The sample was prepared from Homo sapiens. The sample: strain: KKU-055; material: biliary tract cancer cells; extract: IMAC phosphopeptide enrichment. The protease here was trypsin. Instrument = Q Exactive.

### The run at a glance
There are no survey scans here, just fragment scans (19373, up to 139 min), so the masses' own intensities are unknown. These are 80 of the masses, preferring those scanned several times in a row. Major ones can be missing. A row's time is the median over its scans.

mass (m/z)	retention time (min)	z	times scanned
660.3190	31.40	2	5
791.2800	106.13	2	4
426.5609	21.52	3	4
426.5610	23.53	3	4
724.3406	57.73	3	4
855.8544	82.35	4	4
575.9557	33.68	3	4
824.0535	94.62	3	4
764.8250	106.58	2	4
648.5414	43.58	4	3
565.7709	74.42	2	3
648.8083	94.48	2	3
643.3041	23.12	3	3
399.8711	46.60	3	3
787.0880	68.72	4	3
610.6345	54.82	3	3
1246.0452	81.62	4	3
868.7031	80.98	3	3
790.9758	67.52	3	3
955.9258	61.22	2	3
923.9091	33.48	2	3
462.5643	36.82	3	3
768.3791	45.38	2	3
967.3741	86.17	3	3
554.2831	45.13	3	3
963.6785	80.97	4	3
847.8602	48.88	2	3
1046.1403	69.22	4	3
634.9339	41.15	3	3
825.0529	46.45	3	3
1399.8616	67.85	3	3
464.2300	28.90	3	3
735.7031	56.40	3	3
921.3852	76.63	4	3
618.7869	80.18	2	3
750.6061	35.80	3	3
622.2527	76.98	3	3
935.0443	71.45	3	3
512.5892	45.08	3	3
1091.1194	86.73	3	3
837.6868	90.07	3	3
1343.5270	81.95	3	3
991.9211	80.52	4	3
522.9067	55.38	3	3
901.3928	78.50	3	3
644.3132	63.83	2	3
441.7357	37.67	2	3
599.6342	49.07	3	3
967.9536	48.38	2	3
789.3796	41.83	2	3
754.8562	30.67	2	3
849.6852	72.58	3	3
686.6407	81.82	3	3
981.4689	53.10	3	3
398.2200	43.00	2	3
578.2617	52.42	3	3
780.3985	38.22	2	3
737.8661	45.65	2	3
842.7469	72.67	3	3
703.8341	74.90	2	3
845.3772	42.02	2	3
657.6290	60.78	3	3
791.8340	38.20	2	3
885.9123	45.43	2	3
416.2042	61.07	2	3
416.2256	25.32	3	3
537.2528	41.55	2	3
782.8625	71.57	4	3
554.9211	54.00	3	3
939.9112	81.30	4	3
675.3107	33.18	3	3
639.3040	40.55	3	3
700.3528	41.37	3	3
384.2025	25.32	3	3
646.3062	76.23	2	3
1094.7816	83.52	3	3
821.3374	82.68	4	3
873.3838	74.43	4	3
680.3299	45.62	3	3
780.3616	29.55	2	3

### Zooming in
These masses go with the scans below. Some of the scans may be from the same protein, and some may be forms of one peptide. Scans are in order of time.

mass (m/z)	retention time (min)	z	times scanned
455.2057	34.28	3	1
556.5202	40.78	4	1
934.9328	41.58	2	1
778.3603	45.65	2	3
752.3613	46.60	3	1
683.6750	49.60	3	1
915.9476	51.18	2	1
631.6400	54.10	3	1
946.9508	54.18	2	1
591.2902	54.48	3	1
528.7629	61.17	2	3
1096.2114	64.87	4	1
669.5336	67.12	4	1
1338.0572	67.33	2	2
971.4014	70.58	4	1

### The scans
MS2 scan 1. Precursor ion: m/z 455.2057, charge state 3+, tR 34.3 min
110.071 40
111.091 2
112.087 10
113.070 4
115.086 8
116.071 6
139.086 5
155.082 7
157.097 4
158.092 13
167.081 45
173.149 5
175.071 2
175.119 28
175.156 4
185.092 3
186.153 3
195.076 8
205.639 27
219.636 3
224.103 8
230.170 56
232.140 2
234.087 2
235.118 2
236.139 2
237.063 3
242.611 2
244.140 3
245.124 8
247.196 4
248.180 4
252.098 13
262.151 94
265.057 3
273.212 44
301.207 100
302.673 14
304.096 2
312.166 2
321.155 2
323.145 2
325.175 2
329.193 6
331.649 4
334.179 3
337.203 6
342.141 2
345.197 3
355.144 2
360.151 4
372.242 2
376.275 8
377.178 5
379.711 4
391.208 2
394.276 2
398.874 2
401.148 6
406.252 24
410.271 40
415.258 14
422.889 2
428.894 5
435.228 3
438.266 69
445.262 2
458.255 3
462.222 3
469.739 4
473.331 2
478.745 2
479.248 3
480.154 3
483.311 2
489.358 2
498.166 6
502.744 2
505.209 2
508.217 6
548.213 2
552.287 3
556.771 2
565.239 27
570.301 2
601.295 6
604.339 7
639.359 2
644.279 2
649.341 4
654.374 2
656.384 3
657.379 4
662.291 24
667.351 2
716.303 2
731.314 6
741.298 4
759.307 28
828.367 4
Candidate: [+229.1629]-AHPS[+79.9663]PGMDSR - very high
Labelled peaks: 301.207 b1; 262.151 y2; 438.266 b2; 230.170 tag ion; 273.212 a1; 110.071 H immonium; 410.271 a2; 175.119 y1; 565.239 y5; 662.291 y6; 302.673 b4-H3PO4^2+; 158.092 y1-NH3; 112.087 R-NH3 immonium; 245.124 y2-NH3; 155.082 internal PG; 604.339 b4-H3PO4; 731.314 y7-H3PO4; 508.217 y4; 401.148 internal PGMD; 377.178 y3; 828.367 y8-H3PO4; 379.711 b6-H3PO4^2+; 360.151 y3-NH3; 331.649 y6^2+; 237.063 internal PS[+79.9663]-CO; 265.057 internal PS[+79.9663]; 219.636 b2^2+; 244.140 y2-H2O; 235.118 internal HP; 644.279 y6-H2O; 502.744 b8-H3PO4^2+; 304.096 internal GMD; 548.213 y5-NH3

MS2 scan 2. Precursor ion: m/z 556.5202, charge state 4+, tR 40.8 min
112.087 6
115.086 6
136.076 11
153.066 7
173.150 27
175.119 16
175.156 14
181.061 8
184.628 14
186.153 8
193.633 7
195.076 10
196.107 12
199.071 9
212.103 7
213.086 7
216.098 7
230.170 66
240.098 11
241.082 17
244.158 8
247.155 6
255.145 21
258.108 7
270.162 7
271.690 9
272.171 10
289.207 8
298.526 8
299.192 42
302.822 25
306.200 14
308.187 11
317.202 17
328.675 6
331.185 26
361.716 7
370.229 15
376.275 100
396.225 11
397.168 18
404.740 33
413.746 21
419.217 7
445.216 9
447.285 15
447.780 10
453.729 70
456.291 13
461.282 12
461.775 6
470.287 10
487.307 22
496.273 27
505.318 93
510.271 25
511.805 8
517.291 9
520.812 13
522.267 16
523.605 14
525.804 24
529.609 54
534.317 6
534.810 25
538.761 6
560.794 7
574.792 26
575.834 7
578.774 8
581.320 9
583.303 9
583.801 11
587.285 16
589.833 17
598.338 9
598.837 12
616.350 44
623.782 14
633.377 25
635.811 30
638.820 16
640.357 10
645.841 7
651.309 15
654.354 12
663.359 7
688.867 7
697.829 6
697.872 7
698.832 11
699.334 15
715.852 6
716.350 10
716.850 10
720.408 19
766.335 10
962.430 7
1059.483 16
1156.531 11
Candidate: [+229.1629]-RRS[+79.9663]QS[+79.9663]IEQESQEK[+229.1629] - high; or [+229.1629]-RRS[+79.9663]QSIEQES[+79.9663]QEK[+229.1629] - very low
Labelled peaks, taking the likeliest candidate: 376.275 y1; 505.318 y2; 453.729 b5-H3PO4^2+; 230.170 tag ion; 616.350 y3-NH3; 574.792 b7-H3PO4^2+; 510.271 b6-H3PO4^2+; 633.377 y3; 487.307 y2-H2O; 720.408 y4; 638.820 b8-H3PO4^2+; 370.229 b4-H3PO4^2+; 306.200 b3-H3PO4^2+; 623.782 b7^2+; 308.187 y3-H2O^2+; 271.690 b2^2+; 244.158 y2-H2O^2+; 419.217 b4^2+; 112.087 R-NH3 immonium

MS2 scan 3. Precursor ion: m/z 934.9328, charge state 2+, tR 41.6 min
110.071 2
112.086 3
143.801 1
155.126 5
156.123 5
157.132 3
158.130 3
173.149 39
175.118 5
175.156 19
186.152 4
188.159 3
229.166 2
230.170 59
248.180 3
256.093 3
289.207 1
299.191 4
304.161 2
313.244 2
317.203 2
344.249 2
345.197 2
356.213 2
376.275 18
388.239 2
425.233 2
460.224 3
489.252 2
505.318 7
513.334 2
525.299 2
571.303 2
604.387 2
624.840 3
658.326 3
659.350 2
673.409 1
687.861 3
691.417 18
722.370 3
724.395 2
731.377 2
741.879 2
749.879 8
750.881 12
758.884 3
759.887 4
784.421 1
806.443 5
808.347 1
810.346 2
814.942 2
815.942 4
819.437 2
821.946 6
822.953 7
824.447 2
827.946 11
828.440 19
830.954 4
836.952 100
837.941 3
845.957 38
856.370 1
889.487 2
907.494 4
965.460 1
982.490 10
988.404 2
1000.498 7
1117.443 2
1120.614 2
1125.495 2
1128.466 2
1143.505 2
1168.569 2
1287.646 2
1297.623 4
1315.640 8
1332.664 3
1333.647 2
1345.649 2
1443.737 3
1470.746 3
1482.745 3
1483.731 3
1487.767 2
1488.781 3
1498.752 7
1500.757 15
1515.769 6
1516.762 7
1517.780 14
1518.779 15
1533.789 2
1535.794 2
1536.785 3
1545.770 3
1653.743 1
Candidate: [+229.1629]-S[+79.9663]GS[+79.9663]QGRTDSVEK[+229.1629] - moderate; or [+229.1629]-S[+79.9663]GSQGRT[+79.9663]DSVEK[+229.1629] - very low
Labelled peaks, taking the likeliest candidate: 230.170 tag ion; 376.275 y1; 691.417 y4; 505.318 y2; 806.443 y5; 907.494 y6; 624.840 y9^2+; 687.861 y11-H3PO4^2+; 112.086 R-NH3 immonium; 356.213 b2-H3PO4; 604.387 y3; 889.487 y6-H2O; 1120.614 y8; 659.350 y10-H3PO4^2+; 673.409 y4-H2O

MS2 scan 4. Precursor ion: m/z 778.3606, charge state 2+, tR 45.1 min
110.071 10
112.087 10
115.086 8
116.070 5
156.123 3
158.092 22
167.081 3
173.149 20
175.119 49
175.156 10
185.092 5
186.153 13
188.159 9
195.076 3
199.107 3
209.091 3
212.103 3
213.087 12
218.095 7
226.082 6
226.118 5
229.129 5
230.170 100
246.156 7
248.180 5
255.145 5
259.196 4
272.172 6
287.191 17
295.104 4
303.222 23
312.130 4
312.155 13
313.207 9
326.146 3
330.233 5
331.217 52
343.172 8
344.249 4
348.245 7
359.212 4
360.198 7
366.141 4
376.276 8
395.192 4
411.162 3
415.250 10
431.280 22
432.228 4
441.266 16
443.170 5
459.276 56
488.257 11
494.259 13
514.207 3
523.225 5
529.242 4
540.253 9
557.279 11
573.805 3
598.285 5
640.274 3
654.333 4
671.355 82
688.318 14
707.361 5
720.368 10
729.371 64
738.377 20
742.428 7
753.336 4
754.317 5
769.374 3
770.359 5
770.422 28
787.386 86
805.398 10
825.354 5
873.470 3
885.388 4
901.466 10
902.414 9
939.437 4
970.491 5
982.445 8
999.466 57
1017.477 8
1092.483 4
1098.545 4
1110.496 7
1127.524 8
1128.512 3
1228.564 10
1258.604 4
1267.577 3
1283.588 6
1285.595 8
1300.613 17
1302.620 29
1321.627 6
Candidate: [+229.1629]-TQPDVMS[+79.9663]QNAR - very high
Labelled peaks: 230.170 tag ion; 787.386 y7-H3PO4; 671.355 b4; 729.371 prec-H3PO4^2+; 999.466 y9-H3PO4; 459.276 b2; 331.217 b1; 175.119 y1; 770.422 b5; 303.222 a1; 431.280 a2; 158.092 y1-NH3; 441.266 b2-H2O; 688.318 y6-H3PO4; 312.155 internal PDV; 213.087 internal PD; 488.257 y4; 557.279 y5-H3PO4; 112.087 R-NH3 immonium; 901.466 b6; 902.414 y8-H3PO4; 343.172 y3-NH3; 1127.524 y10-H3PO4; 360.198 y3; 246.156 y2; 742.428 a5; 229.129 y2-NH3; 970.491 b7-H3PO4; 185.092 internal PD-CO; 226.118 internal QP; 654.333 b4-NH3; 1098.545 b8-H3PO4; 873.470 a6

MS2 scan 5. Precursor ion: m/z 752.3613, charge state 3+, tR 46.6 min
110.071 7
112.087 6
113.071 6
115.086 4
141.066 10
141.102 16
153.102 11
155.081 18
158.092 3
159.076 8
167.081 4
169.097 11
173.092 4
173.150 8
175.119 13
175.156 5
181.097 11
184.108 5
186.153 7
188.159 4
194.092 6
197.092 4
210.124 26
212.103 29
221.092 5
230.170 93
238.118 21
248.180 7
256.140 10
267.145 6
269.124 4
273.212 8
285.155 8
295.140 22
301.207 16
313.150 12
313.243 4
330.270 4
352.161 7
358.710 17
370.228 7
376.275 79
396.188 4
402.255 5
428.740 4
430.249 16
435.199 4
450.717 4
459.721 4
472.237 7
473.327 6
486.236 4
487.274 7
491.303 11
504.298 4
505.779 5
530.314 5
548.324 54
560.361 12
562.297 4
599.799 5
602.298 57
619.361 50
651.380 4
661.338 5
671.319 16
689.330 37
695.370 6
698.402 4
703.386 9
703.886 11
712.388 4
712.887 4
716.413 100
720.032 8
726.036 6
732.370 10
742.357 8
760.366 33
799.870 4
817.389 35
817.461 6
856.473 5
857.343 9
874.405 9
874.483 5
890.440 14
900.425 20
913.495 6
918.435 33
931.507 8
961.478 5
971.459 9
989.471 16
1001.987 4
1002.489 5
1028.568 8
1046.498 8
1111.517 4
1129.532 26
Candidate: [+229.1629]-AEGDSAGTAGT[+79.9663]PGGTPAGDK[+229.1629] - very high
Labelled peaks: 716.413 y5; 230.170 tag ion; 376.275 y1; 602.298 b4; 548.324 y3; 619.361 y4; 689.330 b5; 817.389 b7; 760.366 b6; 918.435 b8; 212.103 internal PGG; 1129.532 b11-H3PO4; 900.425 b8-H2O; 155.081 internal PG; 358.710 y5^2+; 430.249 b2; 671.319 b5-H2O; 301.207 b1; 141.102 internal PA-CO; 989.471 b9; 890.440 a8; 313.150 internal PGGT; 169.097 internal PA; 491.303 y2; 732.370 a6; 141.066 internal SA-H2O; 971.459 b9-H2O; 1046.498 b10; 742.357 b6-H2O; 159.076 internal SA; 273.212 a1; 931.507 y8; 487.274 b3; 913.495 y8-H2O; 817.461 y6; 961.478 a9; 505.779 y9-H2O^2+; 402.255 a2; 661.338 a5; 530.314 y3-H2O; 856.473 y7-H2O; 874.483 y7; 428.740 y7-H2O^2+; 698.402 y5-H2O; 173.092 internal TA

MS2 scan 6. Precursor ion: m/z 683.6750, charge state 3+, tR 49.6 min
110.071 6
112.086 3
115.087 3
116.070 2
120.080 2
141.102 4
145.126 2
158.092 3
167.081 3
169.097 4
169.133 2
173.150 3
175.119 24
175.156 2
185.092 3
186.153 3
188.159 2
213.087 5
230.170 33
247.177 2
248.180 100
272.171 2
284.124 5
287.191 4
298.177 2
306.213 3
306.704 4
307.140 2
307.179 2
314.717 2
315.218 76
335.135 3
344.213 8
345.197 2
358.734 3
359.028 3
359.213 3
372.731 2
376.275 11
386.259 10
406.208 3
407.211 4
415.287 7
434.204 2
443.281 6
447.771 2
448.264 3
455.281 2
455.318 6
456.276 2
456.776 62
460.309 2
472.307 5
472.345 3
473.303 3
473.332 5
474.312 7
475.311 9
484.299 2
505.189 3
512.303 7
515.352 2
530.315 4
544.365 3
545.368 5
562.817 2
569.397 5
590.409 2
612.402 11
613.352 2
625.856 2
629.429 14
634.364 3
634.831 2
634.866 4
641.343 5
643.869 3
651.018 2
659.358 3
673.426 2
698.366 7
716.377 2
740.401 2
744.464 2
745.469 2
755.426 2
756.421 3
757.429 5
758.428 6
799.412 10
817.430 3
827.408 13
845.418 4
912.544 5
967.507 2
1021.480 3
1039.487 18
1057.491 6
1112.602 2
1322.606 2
Candidate: [+229.1629]-GGVS[+79.9663]EGEPDPADPK[+229.1629]R - very high
Labelled peaks: 315.218 y3^2+; 456.776 y6^2+; 230.170 tag ion; 175.119 y1; 1039.487 b9-H3PO4; 629.429 y3; 827.408 b7-H3PO4; 612.402 y3-NH3; 344.213 b2; 698.366 b6-H3PO4; 512.303 b4-H3PO4; 415.287 a3; 443.281 b3; 455.318 internal PK[+229.1629]; 912.544 y6; 213.087 internal PD; 641.343 b5-H3PO4; 284.124 internal GEP; 141.102 internal PA-CO; 287.191 b1; 169.097 internal PA; 306.704 y3-NH3^2+; 185.092 internal PD-CO; 448.264 y6-NH3^2+; 158.092 y1-NH3; 112.086 R-NH3 immonium; 515.352 y2-NH3; 1322.606 b12-H3PO4; 651.018 prec-H3PO4^3+; 372.731 y4^2+; 562.817 y8^2+; 447.771 y6-H2O^2+

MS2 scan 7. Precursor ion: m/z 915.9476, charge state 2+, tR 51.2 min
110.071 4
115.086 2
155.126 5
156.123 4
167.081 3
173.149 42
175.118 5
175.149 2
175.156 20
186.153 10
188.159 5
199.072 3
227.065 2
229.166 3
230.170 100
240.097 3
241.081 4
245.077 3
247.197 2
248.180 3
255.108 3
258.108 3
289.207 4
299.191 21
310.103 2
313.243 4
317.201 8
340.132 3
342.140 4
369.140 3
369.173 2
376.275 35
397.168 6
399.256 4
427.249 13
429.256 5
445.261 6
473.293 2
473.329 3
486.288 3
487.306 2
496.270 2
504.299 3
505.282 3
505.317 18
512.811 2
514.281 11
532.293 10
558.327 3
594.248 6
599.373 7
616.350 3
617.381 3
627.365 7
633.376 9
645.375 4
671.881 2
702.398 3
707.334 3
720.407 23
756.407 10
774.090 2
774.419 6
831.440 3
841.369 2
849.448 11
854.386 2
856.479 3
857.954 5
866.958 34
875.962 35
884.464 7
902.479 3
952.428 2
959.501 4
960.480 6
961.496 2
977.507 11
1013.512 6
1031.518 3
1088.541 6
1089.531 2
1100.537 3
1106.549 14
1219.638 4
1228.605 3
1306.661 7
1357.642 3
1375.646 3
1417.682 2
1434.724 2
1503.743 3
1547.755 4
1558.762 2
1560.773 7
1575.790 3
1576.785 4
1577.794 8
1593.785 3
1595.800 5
Compared with scan 2, this peptide measures about 392.17 Da lighter. Recurring here: scan 2's y1, y2, y3 and y4.
Candidate: [+229.1629]-S[+79.9663]QSIEQESQEK[+229.1629] - very high
Labelled peaks: 230.170 tag ion; 376.275 y1; 866.958 prec-H3PO4^2+; 720.407 y4; 505.317 y2; 1106.549 y7; 427.249 b2-H3PO4; 849.448 y5; 514.281 b3-H3PO4; 977.507 y6; 756.407 b5-H3PO4; 633.376 y3; 627.365 b4-H3PO4; 1306.661 y9; 884.464 b6-H3PO4; 960.480 y6-NH3; 1013.512 b7-H3PO4; 594.248 b3-H2O; 397.168 b1; 1088.541 y7-H2O; 1219.638 y8; 959.501 y6-H2O; 1100.537 b8-H3PO4; 616.350 y3-NH3; 702.398 y4-H2O; 707.334 b4-H2O; 1228.605 b9-H3PO4; 1357.642 b10-H3PO4; 831.440 y5-H2O; 1089.531 y7-NH3; 854.386 b5; 369.173 a1; 487.306 y2-H2O; 1434.724 y10

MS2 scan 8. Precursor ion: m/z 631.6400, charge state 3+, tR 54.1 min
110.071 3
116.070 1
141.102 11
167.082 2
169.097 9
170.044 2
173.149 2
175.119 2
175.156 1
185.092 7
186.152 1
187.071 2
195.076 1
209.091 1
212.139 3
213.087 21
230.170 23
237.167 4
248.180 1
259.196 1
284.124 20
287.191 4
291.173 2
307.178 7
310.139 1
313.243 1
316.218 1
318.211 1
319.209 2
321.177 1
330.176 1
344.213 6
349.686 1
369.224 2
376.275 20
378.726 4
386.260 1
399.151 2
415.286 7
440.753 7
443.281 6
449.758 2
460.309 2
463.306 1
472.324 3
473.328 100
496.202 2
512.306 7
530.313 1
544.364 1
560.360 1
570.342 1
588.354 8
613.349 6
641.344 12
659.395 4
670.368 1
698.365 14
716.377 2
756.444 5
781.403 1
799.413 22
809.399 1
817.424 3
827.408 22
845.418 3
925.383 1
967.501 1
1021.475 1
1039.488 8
Compared with scan 6, the neutral mass is about 156.11 Da lighter. Recurring here: scan 6's b1, b2 and b3. Moved by the same mass, divided by the ion's charge: scan 6's y3 to 473.328 (y2 here), y3^2+ to 237.167 (y2^2+ here), y6 to 756.444 (y5 here), y6^2+ to 378.726 (y5^2+ here).
Candidate: [+229.1629]-GGVS[+79.9663]EGEPDPADPK[+229.1629] - very high
Labelled peaks: 473.328 y2; 230.170 tag ion; 827.408 b7-H3PO4; 213.087 internal PD; 284.124 internal GEP; 376.275 y1; 698.365 b6-H3PO4; 641.344 b5-H3PO4; 141.102 internal PA-CO; 169.097 internal PA; 588.354 y3; 1039.488 b9-H3PO4; 185.092 internal PD-CO; 512.306 b4-H3PO4; 415.286 a3; 443.281 b3; 344.213 b2; 756.444 y5; 237.167 y2^2+; 378.726 y5^2+; 659.395 y4; 287.191 b1; 187.071 internal EG; 399.151 internal GEPD; 496.202 internal PDPAD; 316.218 a2; 925.383 b7; 259.196 a1; 310.139 internal PDP; 570.342 y3-H2O

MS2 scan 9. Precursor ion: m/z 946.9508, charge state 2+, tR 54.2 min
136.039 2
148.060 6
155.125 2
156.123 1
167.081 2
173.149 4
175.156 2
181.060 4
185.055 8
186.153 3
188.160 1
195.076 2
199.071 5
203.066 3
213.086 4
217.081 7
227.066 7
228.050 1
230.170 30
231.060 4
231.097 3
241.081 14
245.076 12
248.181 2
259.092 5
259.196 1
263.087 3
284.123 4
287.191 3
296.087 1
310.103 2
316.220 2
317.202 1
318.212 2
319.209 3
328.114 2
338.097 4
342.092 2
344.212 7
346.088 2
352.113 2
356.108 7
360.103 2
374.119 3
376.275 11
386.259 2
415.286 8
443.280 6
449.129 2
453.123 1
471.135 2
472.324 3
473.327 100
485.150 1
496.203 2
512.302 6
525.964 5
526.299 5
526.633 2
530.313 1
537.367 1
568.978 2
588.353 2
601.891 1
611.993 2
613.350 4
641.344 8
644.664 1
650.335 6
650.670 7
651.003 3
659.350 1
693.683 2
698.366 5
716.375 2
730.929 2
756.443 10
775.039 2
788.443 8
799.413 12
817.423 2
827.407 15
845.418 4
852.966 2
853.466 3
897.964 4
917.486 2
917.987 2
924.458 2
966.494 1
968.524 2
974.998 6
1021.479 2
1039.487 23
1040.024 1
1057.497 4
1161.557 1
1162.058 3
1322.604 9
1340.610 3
Same neutral mass as scan 8, at another charge and at about the same time. Shared peaks include scan 8's b1, b2, b3, y1, y2, y3 and y5.
Candidate: [+229.1629]-GGVS[+79.9663]EGEPDPADPK[+229.1629] - high
Labelled peaks: 473.327 y2; 230.170 tag ion; 1039.487 b9-H3PO4; 827.407 b7-H3PO4; 376.275 y1; 756.443 y5; 1322.604 b12-H3PO4; 415.286 a3; 641.344 b5-H3PO4; 344.212 b2; 512.302 b4-H3PO4; 443.280 b3; 698.366 b6-H3PO4; 213.086 internal PD; 284.123 internal GEP; 897.964 prec-H3PO4^2+; 853.466 y6-H2O; 287.191 b1; 496.203 internal PDPAD; 588.353 y3; 316.220 a2; 968.524 y7; 924.458 b8-H3PO4; 259.196 a1

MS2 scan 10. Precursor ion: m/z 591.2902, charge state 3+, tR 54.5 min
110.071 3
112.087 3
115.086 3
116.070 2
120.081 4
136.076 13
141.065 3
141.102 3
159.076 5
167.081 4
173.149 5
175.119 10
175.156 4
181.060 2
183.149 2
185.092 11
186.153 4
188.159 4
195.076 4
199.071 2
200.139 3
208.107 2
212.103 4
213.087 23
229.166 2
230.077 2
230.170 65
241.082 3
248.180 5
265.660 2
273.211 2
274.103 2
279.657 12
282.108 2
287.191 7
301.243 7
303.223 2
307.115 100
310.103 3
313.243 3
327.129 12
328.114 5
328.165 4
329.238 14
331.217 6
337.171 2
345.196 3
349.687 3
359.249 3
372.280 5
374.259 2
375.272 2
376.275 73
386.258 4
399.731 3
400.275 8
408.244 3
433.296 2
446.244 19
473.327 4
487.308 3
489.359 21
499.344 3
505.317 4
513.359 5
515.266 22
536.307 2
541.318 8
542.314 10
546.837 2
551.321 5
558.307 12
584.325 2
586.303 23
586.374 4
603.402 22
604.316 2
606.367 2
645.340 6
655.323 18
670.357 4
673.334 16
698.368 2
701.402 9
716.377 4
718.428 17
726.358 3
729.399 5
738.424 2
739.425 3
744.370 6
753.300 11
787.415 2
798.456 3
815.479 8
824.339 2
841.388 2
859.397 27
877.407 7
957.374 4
Candidate: [+229.1629]-TDS[+79.9663]ASADPDNLK[+229.1629] - high; or [+229.1629]-TDSAS[+79.9663]ADPDNLK[+229.1629] - very low
Labelled peaks, taking the likeliest candidate: 376.275 y1; 230.170 tag ion; 859.397 b7-H3PO4; 586.303 b4-H3PO4; 603.402 y3; 515.266 b3-H3PO4; 489.359 y2; 446.244 b2; 718.428 y4; 673.334 b5-H3PO4; 327.129 internal PDN; 753.300 b5-H2O; 701.402 y4-NH3; 815.479 y5; 331.217 b1; 744.370 b6-H3PO4; 328.114 internal DPD; 957.374 b7; 586.374 y3-NH3; 798.456 y5-NH3; 399.731 y5-NH3^2+; 408.244 y5^2+; 359.249 y1-NH3; 274.103 internal SAD; 303.223 a1; 824.339 b6-H2O

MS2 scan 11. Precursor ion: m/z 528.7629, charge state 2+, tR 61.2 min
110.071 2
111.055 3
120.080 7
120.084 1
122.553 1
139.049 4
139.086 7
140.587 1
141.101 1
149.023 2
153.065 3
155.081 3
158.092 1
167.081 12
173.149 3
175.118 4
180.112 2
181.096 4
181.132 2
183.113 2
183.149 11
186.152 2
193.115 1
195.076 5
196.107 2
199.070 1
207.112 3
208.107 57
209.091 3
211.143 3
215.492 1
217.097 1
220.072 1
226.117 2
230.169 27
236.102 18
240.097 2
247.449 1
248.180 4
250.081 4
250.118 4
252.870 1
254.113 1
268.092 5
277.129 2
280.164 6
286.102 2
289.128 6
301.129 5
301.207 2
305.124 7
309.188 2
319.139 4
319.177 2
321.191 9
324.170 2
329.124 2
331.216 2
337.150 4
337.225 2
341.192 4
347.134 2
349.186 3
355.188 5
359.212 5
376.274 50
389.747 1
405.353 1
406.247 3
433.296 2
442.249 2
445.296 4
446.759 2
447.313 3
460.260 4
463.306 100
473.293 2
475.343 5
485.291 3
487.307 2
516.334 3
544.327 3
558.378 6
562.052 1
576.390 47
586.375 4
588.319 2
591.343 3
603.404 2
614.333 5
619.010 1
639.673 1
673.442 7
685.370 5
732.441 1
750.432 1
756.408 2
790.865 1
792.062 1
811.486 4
Candidate: [+42.0106]-SSS[+79.9663]PLSK[+229.1629] - low; or [+42.0106]-SS[+79.9663]SPLSK[+229.1629] - very low; or [+42.0106]-S[+79.9663]SSPLSK[+229.1629] - very low
Labelled peaks, taking the likeliest candidate: 463.306 y2; 376.274 y1; 576.390 y3; 230.169 tag ion; 673.442 y4; 558.378 y3-H2O; 445.296 y2-H2O; 286.102 b3-H3PO4; 337.225 y4^2+; 199.070 b2-H2O

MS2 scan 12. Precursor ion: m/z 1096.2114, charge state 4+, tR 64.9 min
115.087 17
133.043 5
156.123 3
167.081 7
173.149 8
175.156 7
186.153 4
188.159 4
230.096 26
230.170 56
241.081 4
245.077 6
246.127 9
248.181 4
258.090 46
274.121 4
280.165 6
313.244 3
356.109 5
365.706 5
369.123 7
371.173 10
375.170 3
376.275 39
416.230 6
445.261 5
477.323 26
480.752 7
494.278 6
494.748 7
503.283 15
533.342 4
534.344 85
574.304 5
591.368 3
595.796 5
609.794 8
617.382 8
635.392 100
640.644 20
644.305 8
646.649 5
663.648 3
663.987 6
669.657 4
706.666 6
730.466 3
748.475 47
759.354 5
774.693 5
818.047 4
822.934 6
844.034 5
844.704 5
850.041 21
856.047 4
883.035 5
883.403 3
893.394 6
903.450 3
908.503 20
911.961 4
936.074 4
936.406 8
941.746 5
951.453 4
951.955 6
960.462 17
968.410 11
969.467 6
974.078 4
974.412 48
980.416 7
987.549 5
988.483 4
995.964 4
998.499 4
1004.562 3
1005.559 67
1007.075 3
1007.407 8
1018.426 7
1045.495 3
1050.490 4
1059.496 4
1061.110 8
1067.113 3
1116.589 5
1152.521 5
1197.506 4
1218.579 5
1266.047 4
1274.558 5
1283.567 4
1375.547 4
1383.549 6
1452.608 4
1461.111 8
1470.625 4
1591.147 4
Candidate: [+229.1629]-SQEREETES[+79.9663]K[+229.1629]C[+57.0215]DS[+79.9663]EGEEDEEDMEPC[+57.0215]LTGTK[+229.1629] - very high
Labelled peaks: 635.392 y4; 534.344 y3; 1005.559 y7; 230.170 tag ion; 748.475 y5; 258.090 internal PC[+57.0215]; 376.275 y1; 477.323 y2; 230.096 internal PC[+57.0215]-CO; 908.503 y6; 960.462 b12-H3PO4^2+; 503.283 y7^2+; 371.173 internal PC[+57.0215]L; 246.127 internal C[+57.0215]L-CO; 644.305 b9-H3PO4^2+; 617.382 y4-H2O; 609.794 b8^2+; 494.748 b6^2+; 245.077 internal ED; 494.278 y7-H2O^2+; 822.934 b10-H3PO4^2+; 574.304 b3; 987.549 y7-H2O; 1218.579 b8; 133.043 C(cam) immonium; 365.706 b4^2+; 1116.589 y8-H2O; 445.261 b2; 274.121 internal C[+57.0215]L; 988.483 b6; 730.466 y5-H2O; 375.170 internal C[+57.0215]LT

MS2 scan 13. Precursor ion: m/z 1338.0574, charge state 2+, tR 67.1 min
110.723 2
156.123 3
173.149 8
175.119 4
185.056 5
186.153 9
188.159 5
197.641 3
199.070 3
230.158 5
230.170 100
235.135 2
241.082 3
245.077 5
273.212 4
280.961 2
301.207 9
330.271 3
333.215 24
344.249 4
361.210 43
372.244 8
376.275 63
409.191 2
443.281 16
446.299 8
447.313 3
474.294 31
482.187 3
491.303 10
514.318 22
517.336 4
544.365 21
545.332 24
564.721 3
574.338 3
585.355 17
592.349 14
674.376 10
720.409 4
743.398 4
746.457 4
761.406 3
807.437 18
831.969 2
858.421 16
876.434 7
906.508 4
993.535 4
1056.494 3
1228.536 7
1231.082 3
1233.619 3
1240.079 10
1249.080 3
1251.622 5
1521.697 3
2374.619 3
Candidate: [+229.1629]-MLAES[+79.9663]DES[+79.9663]GDEESVSQTDK[+229.1629] - moderate; or [+229.1629]-MLAESDES[+79.9663]GDEES[+79.9663]VSQTDK[+229.1629] - very low
Labelled peaks, taking the likeliest candidate: 230.170 tag ion; 376.275 y1; 361.210 b1; 474.294 b2; 333.215 a1; 545.332 b3; 807.437 y5; 858.421 b6-H3PO4; 592.349 y3; 491.303 y2; 674.376 b4; 446.299 a2; 1251.622 y9; 245.077 internal DE; 993.535 y7; 720.409 y4; 517.336 a3; 743.398 b5-H3PO4; 906.508 y6; 574.338 y3-H2O; 1233.619 y9-H2O

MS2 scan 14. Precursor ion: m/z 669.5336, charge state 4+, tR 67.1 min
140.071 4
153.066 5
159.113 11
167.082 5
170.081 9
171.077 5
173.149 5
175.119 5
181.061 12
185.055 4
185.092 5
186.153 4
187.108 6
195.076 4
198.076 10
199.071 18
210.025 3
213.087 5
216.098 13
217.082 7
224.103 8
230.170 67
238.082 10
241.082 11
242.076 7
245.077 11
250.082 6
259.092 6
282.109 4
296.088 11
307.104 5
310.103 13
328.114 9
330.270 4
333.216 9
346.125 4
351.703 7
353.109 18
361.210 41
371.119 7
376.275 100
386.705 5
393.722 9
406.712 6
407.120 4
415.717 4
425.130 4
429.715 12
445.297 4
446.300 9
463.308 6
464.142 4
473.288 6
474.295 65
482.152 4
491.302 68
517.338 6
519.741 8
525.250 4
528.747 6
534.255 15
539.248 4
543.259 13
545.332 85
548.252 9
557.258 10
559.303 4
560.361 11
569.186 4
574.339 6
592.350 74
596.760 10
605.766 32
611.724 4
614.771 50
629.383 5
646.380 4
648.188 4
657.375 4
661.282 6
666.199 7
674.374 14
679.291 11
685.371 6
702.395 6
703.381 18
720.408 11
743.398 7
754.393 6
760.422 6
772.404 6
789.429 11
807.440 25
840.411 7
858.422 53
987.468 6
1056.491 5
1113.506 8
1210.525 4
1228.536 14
Candidate: [+229.1629]-MLAES[+79.9663]DES[+79.9663]GDEESVSQTDK[+229.1629] - moderate; or [+229.1629]-MLAES[+79.9663]DESGDEES[+79.9663]VSQTDK[+229.1629] - very low
Labelled peaks, taking the likeliest candidate: 376.275 y1; 545.332 b3; 592.350 y3; 491.302 y2; 230.170 tag ion; 474.295 b2; 858.422 b6-H3PO4; 361.210 b1; 807.440 y5; 703.381 y4-NH3; 199.071 internal ES-H2O; 674.374 b4; 216.098 internal SQ; 720.408 y4; 789.429 y5-H2O; 159.113 internal SV-CO; 245.077 internal DE; 241.082 internal EE-H2O; 333.216 a1; 328.114 internal EES-H2O; 446.300 a2; 217.082 internal ES; 743.398 b5-H3PO4; 351.703 y4-H2O^2+; 259.092 internal EE; 987.468 b7-H3PO4; 702.395 y4-H2O; 574.339 y3-H2O; 517.338 a3; 473.288 y2-H2O; 187.108 internal SV; 646.380 a4; 346.125 internal EES

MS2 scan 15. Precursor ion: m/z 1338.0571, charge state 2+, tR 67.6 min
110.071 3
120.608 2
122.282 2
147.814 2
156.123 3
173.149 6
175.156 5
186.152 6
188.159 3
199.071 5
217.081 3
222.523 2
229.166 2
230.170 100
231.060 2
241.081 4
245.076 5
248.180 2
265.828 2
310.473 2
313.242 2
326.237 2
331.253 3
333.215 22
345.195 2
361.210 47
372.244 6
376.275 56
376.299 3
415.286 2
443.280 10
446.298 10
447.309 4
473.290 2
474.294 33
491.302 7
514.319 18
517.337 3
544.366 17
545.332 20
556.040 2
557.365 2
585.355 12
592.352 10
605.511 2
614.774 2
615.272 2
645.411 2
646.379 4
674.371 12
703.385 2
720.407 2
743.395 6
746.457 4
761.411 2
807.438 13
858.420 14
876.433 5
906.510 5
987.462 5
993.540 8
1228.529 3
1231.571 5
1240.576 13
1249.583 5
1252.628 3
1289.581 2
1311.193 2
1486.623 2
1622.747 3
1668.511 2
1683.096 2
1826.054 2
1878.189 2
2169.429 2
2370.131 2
Candidate: [+229.1629]-MLAES[+79.9663]DES[+79.9663]GDEESVSQTDK[+229.1629] - moderate; or [+229.1629]-MLAESDES[+79.9663]GDEES[+79.9663]VSQTDK[+229.1629] - very low
Labelled peaks, taking the likeliest candidate: 230.170 tag ion; 376.275 y1; 361.210 b1; 474.294 b2; 333.215 a1; 545.332 b3; 858.420 b6-H3PO4; 807.438 y5; 674.371 b4; 446.298 a2; 592.352 y3; 993.540 y7; 491.302 y2; 743.395 b5-H3PO4; 199.071 internal ES-H2O; 906.510 y6; 245.076 internal DE; 987.462 b7-H3PO4; 646.379 a4; 217.081 internal ES; 517.337 a3; 720.407 y4; 703.385 y4-NH3; 473.290 y2-H2O

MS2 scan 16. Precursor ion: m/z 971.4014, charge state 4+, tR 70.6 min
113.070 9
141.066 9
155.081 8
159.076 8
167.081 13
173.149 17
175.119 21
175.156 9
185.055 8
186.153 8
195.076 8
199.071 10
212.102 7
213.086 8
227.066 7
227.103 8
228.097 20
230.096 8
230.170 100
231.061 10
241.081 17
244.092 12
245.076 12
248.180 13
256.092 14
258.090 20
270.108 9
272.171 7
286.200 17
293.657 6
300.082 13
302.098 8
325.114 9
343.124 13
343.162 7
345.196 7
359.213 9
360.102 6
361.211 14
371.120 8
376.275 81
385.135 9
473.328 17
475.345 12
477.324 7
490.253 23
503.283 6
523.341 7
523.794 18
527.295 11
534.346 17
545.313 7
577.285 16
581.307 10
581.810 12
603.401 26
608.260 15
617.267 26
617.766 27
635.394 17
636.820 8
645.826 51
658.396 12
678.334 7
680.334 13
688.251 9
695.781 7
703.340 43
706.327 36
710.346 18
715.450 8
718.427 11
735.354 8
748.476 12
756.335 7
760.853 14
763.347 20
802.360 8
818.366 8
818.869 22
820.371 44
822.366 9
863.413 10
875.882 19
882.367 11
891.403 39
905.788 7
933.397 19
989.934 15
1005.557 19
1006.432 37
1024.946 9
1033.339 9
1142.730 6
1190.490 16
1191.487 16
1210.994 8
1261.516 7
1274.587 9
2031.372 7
Candidate: [+229.1629]-EET[+79.9663]ESK[+229.1629]C[+57.0215]DS[+79.9663]EGEEDEEDMEPC[+57.0215]LTGTK[+229.1629] as its M+1 isotope - low; or [+229.1629]-EETES[+79.9663]K[+229.1629]C[+57.0215]DS[+79.9663]EGEEDEEDMEPC[+57.0215]LTGTK[+229.1629] as its M+1 isotope - very low; or [+229.1629]-EET[+79.9663]ES[+79.9663]K[+229.1629]C[+57.0215]DSEGEEDEEDMEPC[+57.0215]LTGTK[+229.1629] as its M+1 isotope - very low
Labelled peaks, taking the likeliest candidate: 230.170 tag ion; 376.275 y1; 1006.432 y15^2+; 933.397 y14-NH3^2+; 1005.557 y7; 710.346 b8-H3PO4^2+; 635.394 y4; 534.346 y3; 1191.487 y19-H3PO4^2+; 748.476 y5; 359.213 b1; 477.324 y2; 503.283 y7^2+

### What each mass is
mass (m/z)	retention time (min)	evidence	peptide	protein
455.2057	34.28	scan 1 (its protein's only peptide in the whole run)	[+229.1629]-AHPS[+79.9663]PGMDSR	TENT4A (rests on one peptide)
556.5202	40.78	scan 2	[+229.1629]-RRS[+79.9663]QS[+79.9663]IEQESQEK[+229.1629] (site uncertain)	PRPF38B
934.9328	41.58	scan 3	[+229.1629]-S[+79.9663]GS[+79.9663]QGRTDSVEK[+229.1629] (site uncertain)	PRPF38B
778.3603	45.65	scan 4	[+229.1629]-TQPDVMS[+79.9663]QNAR	SMG1
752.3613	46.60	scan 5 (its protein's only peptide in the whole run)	[+229.1629]-AEGDSAGTAGT[+79.9663]PGGTPAGDK[+229.1629]	SMARCD2 (rests on one peptide)
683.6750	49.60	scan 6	[+229.1629]-GGVS[+79.9663]EGEPDPADPK[+229.1629]R	RCOR2
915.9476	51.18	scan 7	[+229.1629]-S[+79.9663]QSIEQESQEK[+229.1629]	PRPF38B
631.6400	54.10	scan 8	[+229.1629]-GGVS[+79.9663]EGEPDPADPK[+229.1629]	RCOR2
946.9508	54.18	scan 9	[+229.1629]-GGVS[+79.9663]EGEPDPADPK[+229.1629]	RCOR2
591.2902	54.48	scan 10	[+229.1629]-TDS[+79.9663]ASADPDNLK[+229.1629] (site uncertain)	SMG1
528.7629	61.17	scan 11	[+42.0106]-SSS[+79.9663]PLSK[+229.1629] (site uncertain)	UBA1 (or a close relative)
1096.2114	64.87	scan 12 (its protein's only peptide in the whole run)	[+229.1629]-SQEREETES[+79.9663]K[+229.1629]C[+57.0215]DS[+79.9663]EGEEDEEDMEPC[+57.0215]LTGTK[+229.1629]	ARID4A (rests on one peptide)
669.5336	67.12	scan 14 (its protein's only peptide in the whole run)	[+229.1629]-MLAES[+79.9663]DES[+79.9663]GDEESVSQTDK[+229.1629] (site uncertain)	OSBP (rests on one peptide)
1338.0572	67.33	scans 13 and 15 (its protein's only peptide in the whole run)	[+229.1629]-MLAES[+79.9663]DES[+79.9663]GDEESVSQTDK[+229.1629] (site uncertain)	OSBP (rests on one peptide)
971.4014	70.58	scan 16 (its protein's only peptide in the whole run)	[+229.1629]-EET[+79.9663]ESK[+229.1629]C[+57.0215]DS[+79.9663]EGEEDEEDMEPC[+57.0215]LTGTK[+229.1629] as its M+1 isotope (site uncertain)	ARID4A (rests on one peptide)

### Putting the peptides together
- Scans 2, 3 and 7: 3 peptides of Pre-mRNA-splicing factor 38B (PRPF38B, Q5VTL8). These scans cover residues 473-484 and 525-537 of its 546 residues.
- Scans 4 and 10: 2 peptides of Serine/threonine-protein kinase SMG1 (SMG1, Q96Q15). These scans cover residues 32-43 and 3550-3560 of its 3661 residues.
- Scans 6, 8 and 9: 2 peptides of REST corepressor 2 (RCOR2, Q8IZ40). These scans cover residues 210-224 of its 523 residues.
- Scans 12 and 16: 2 peptides of AT-rich interactive domain-containing protein 4A (ARID4A, P29374). These scans cover residues 549-578 of its 1257 residues.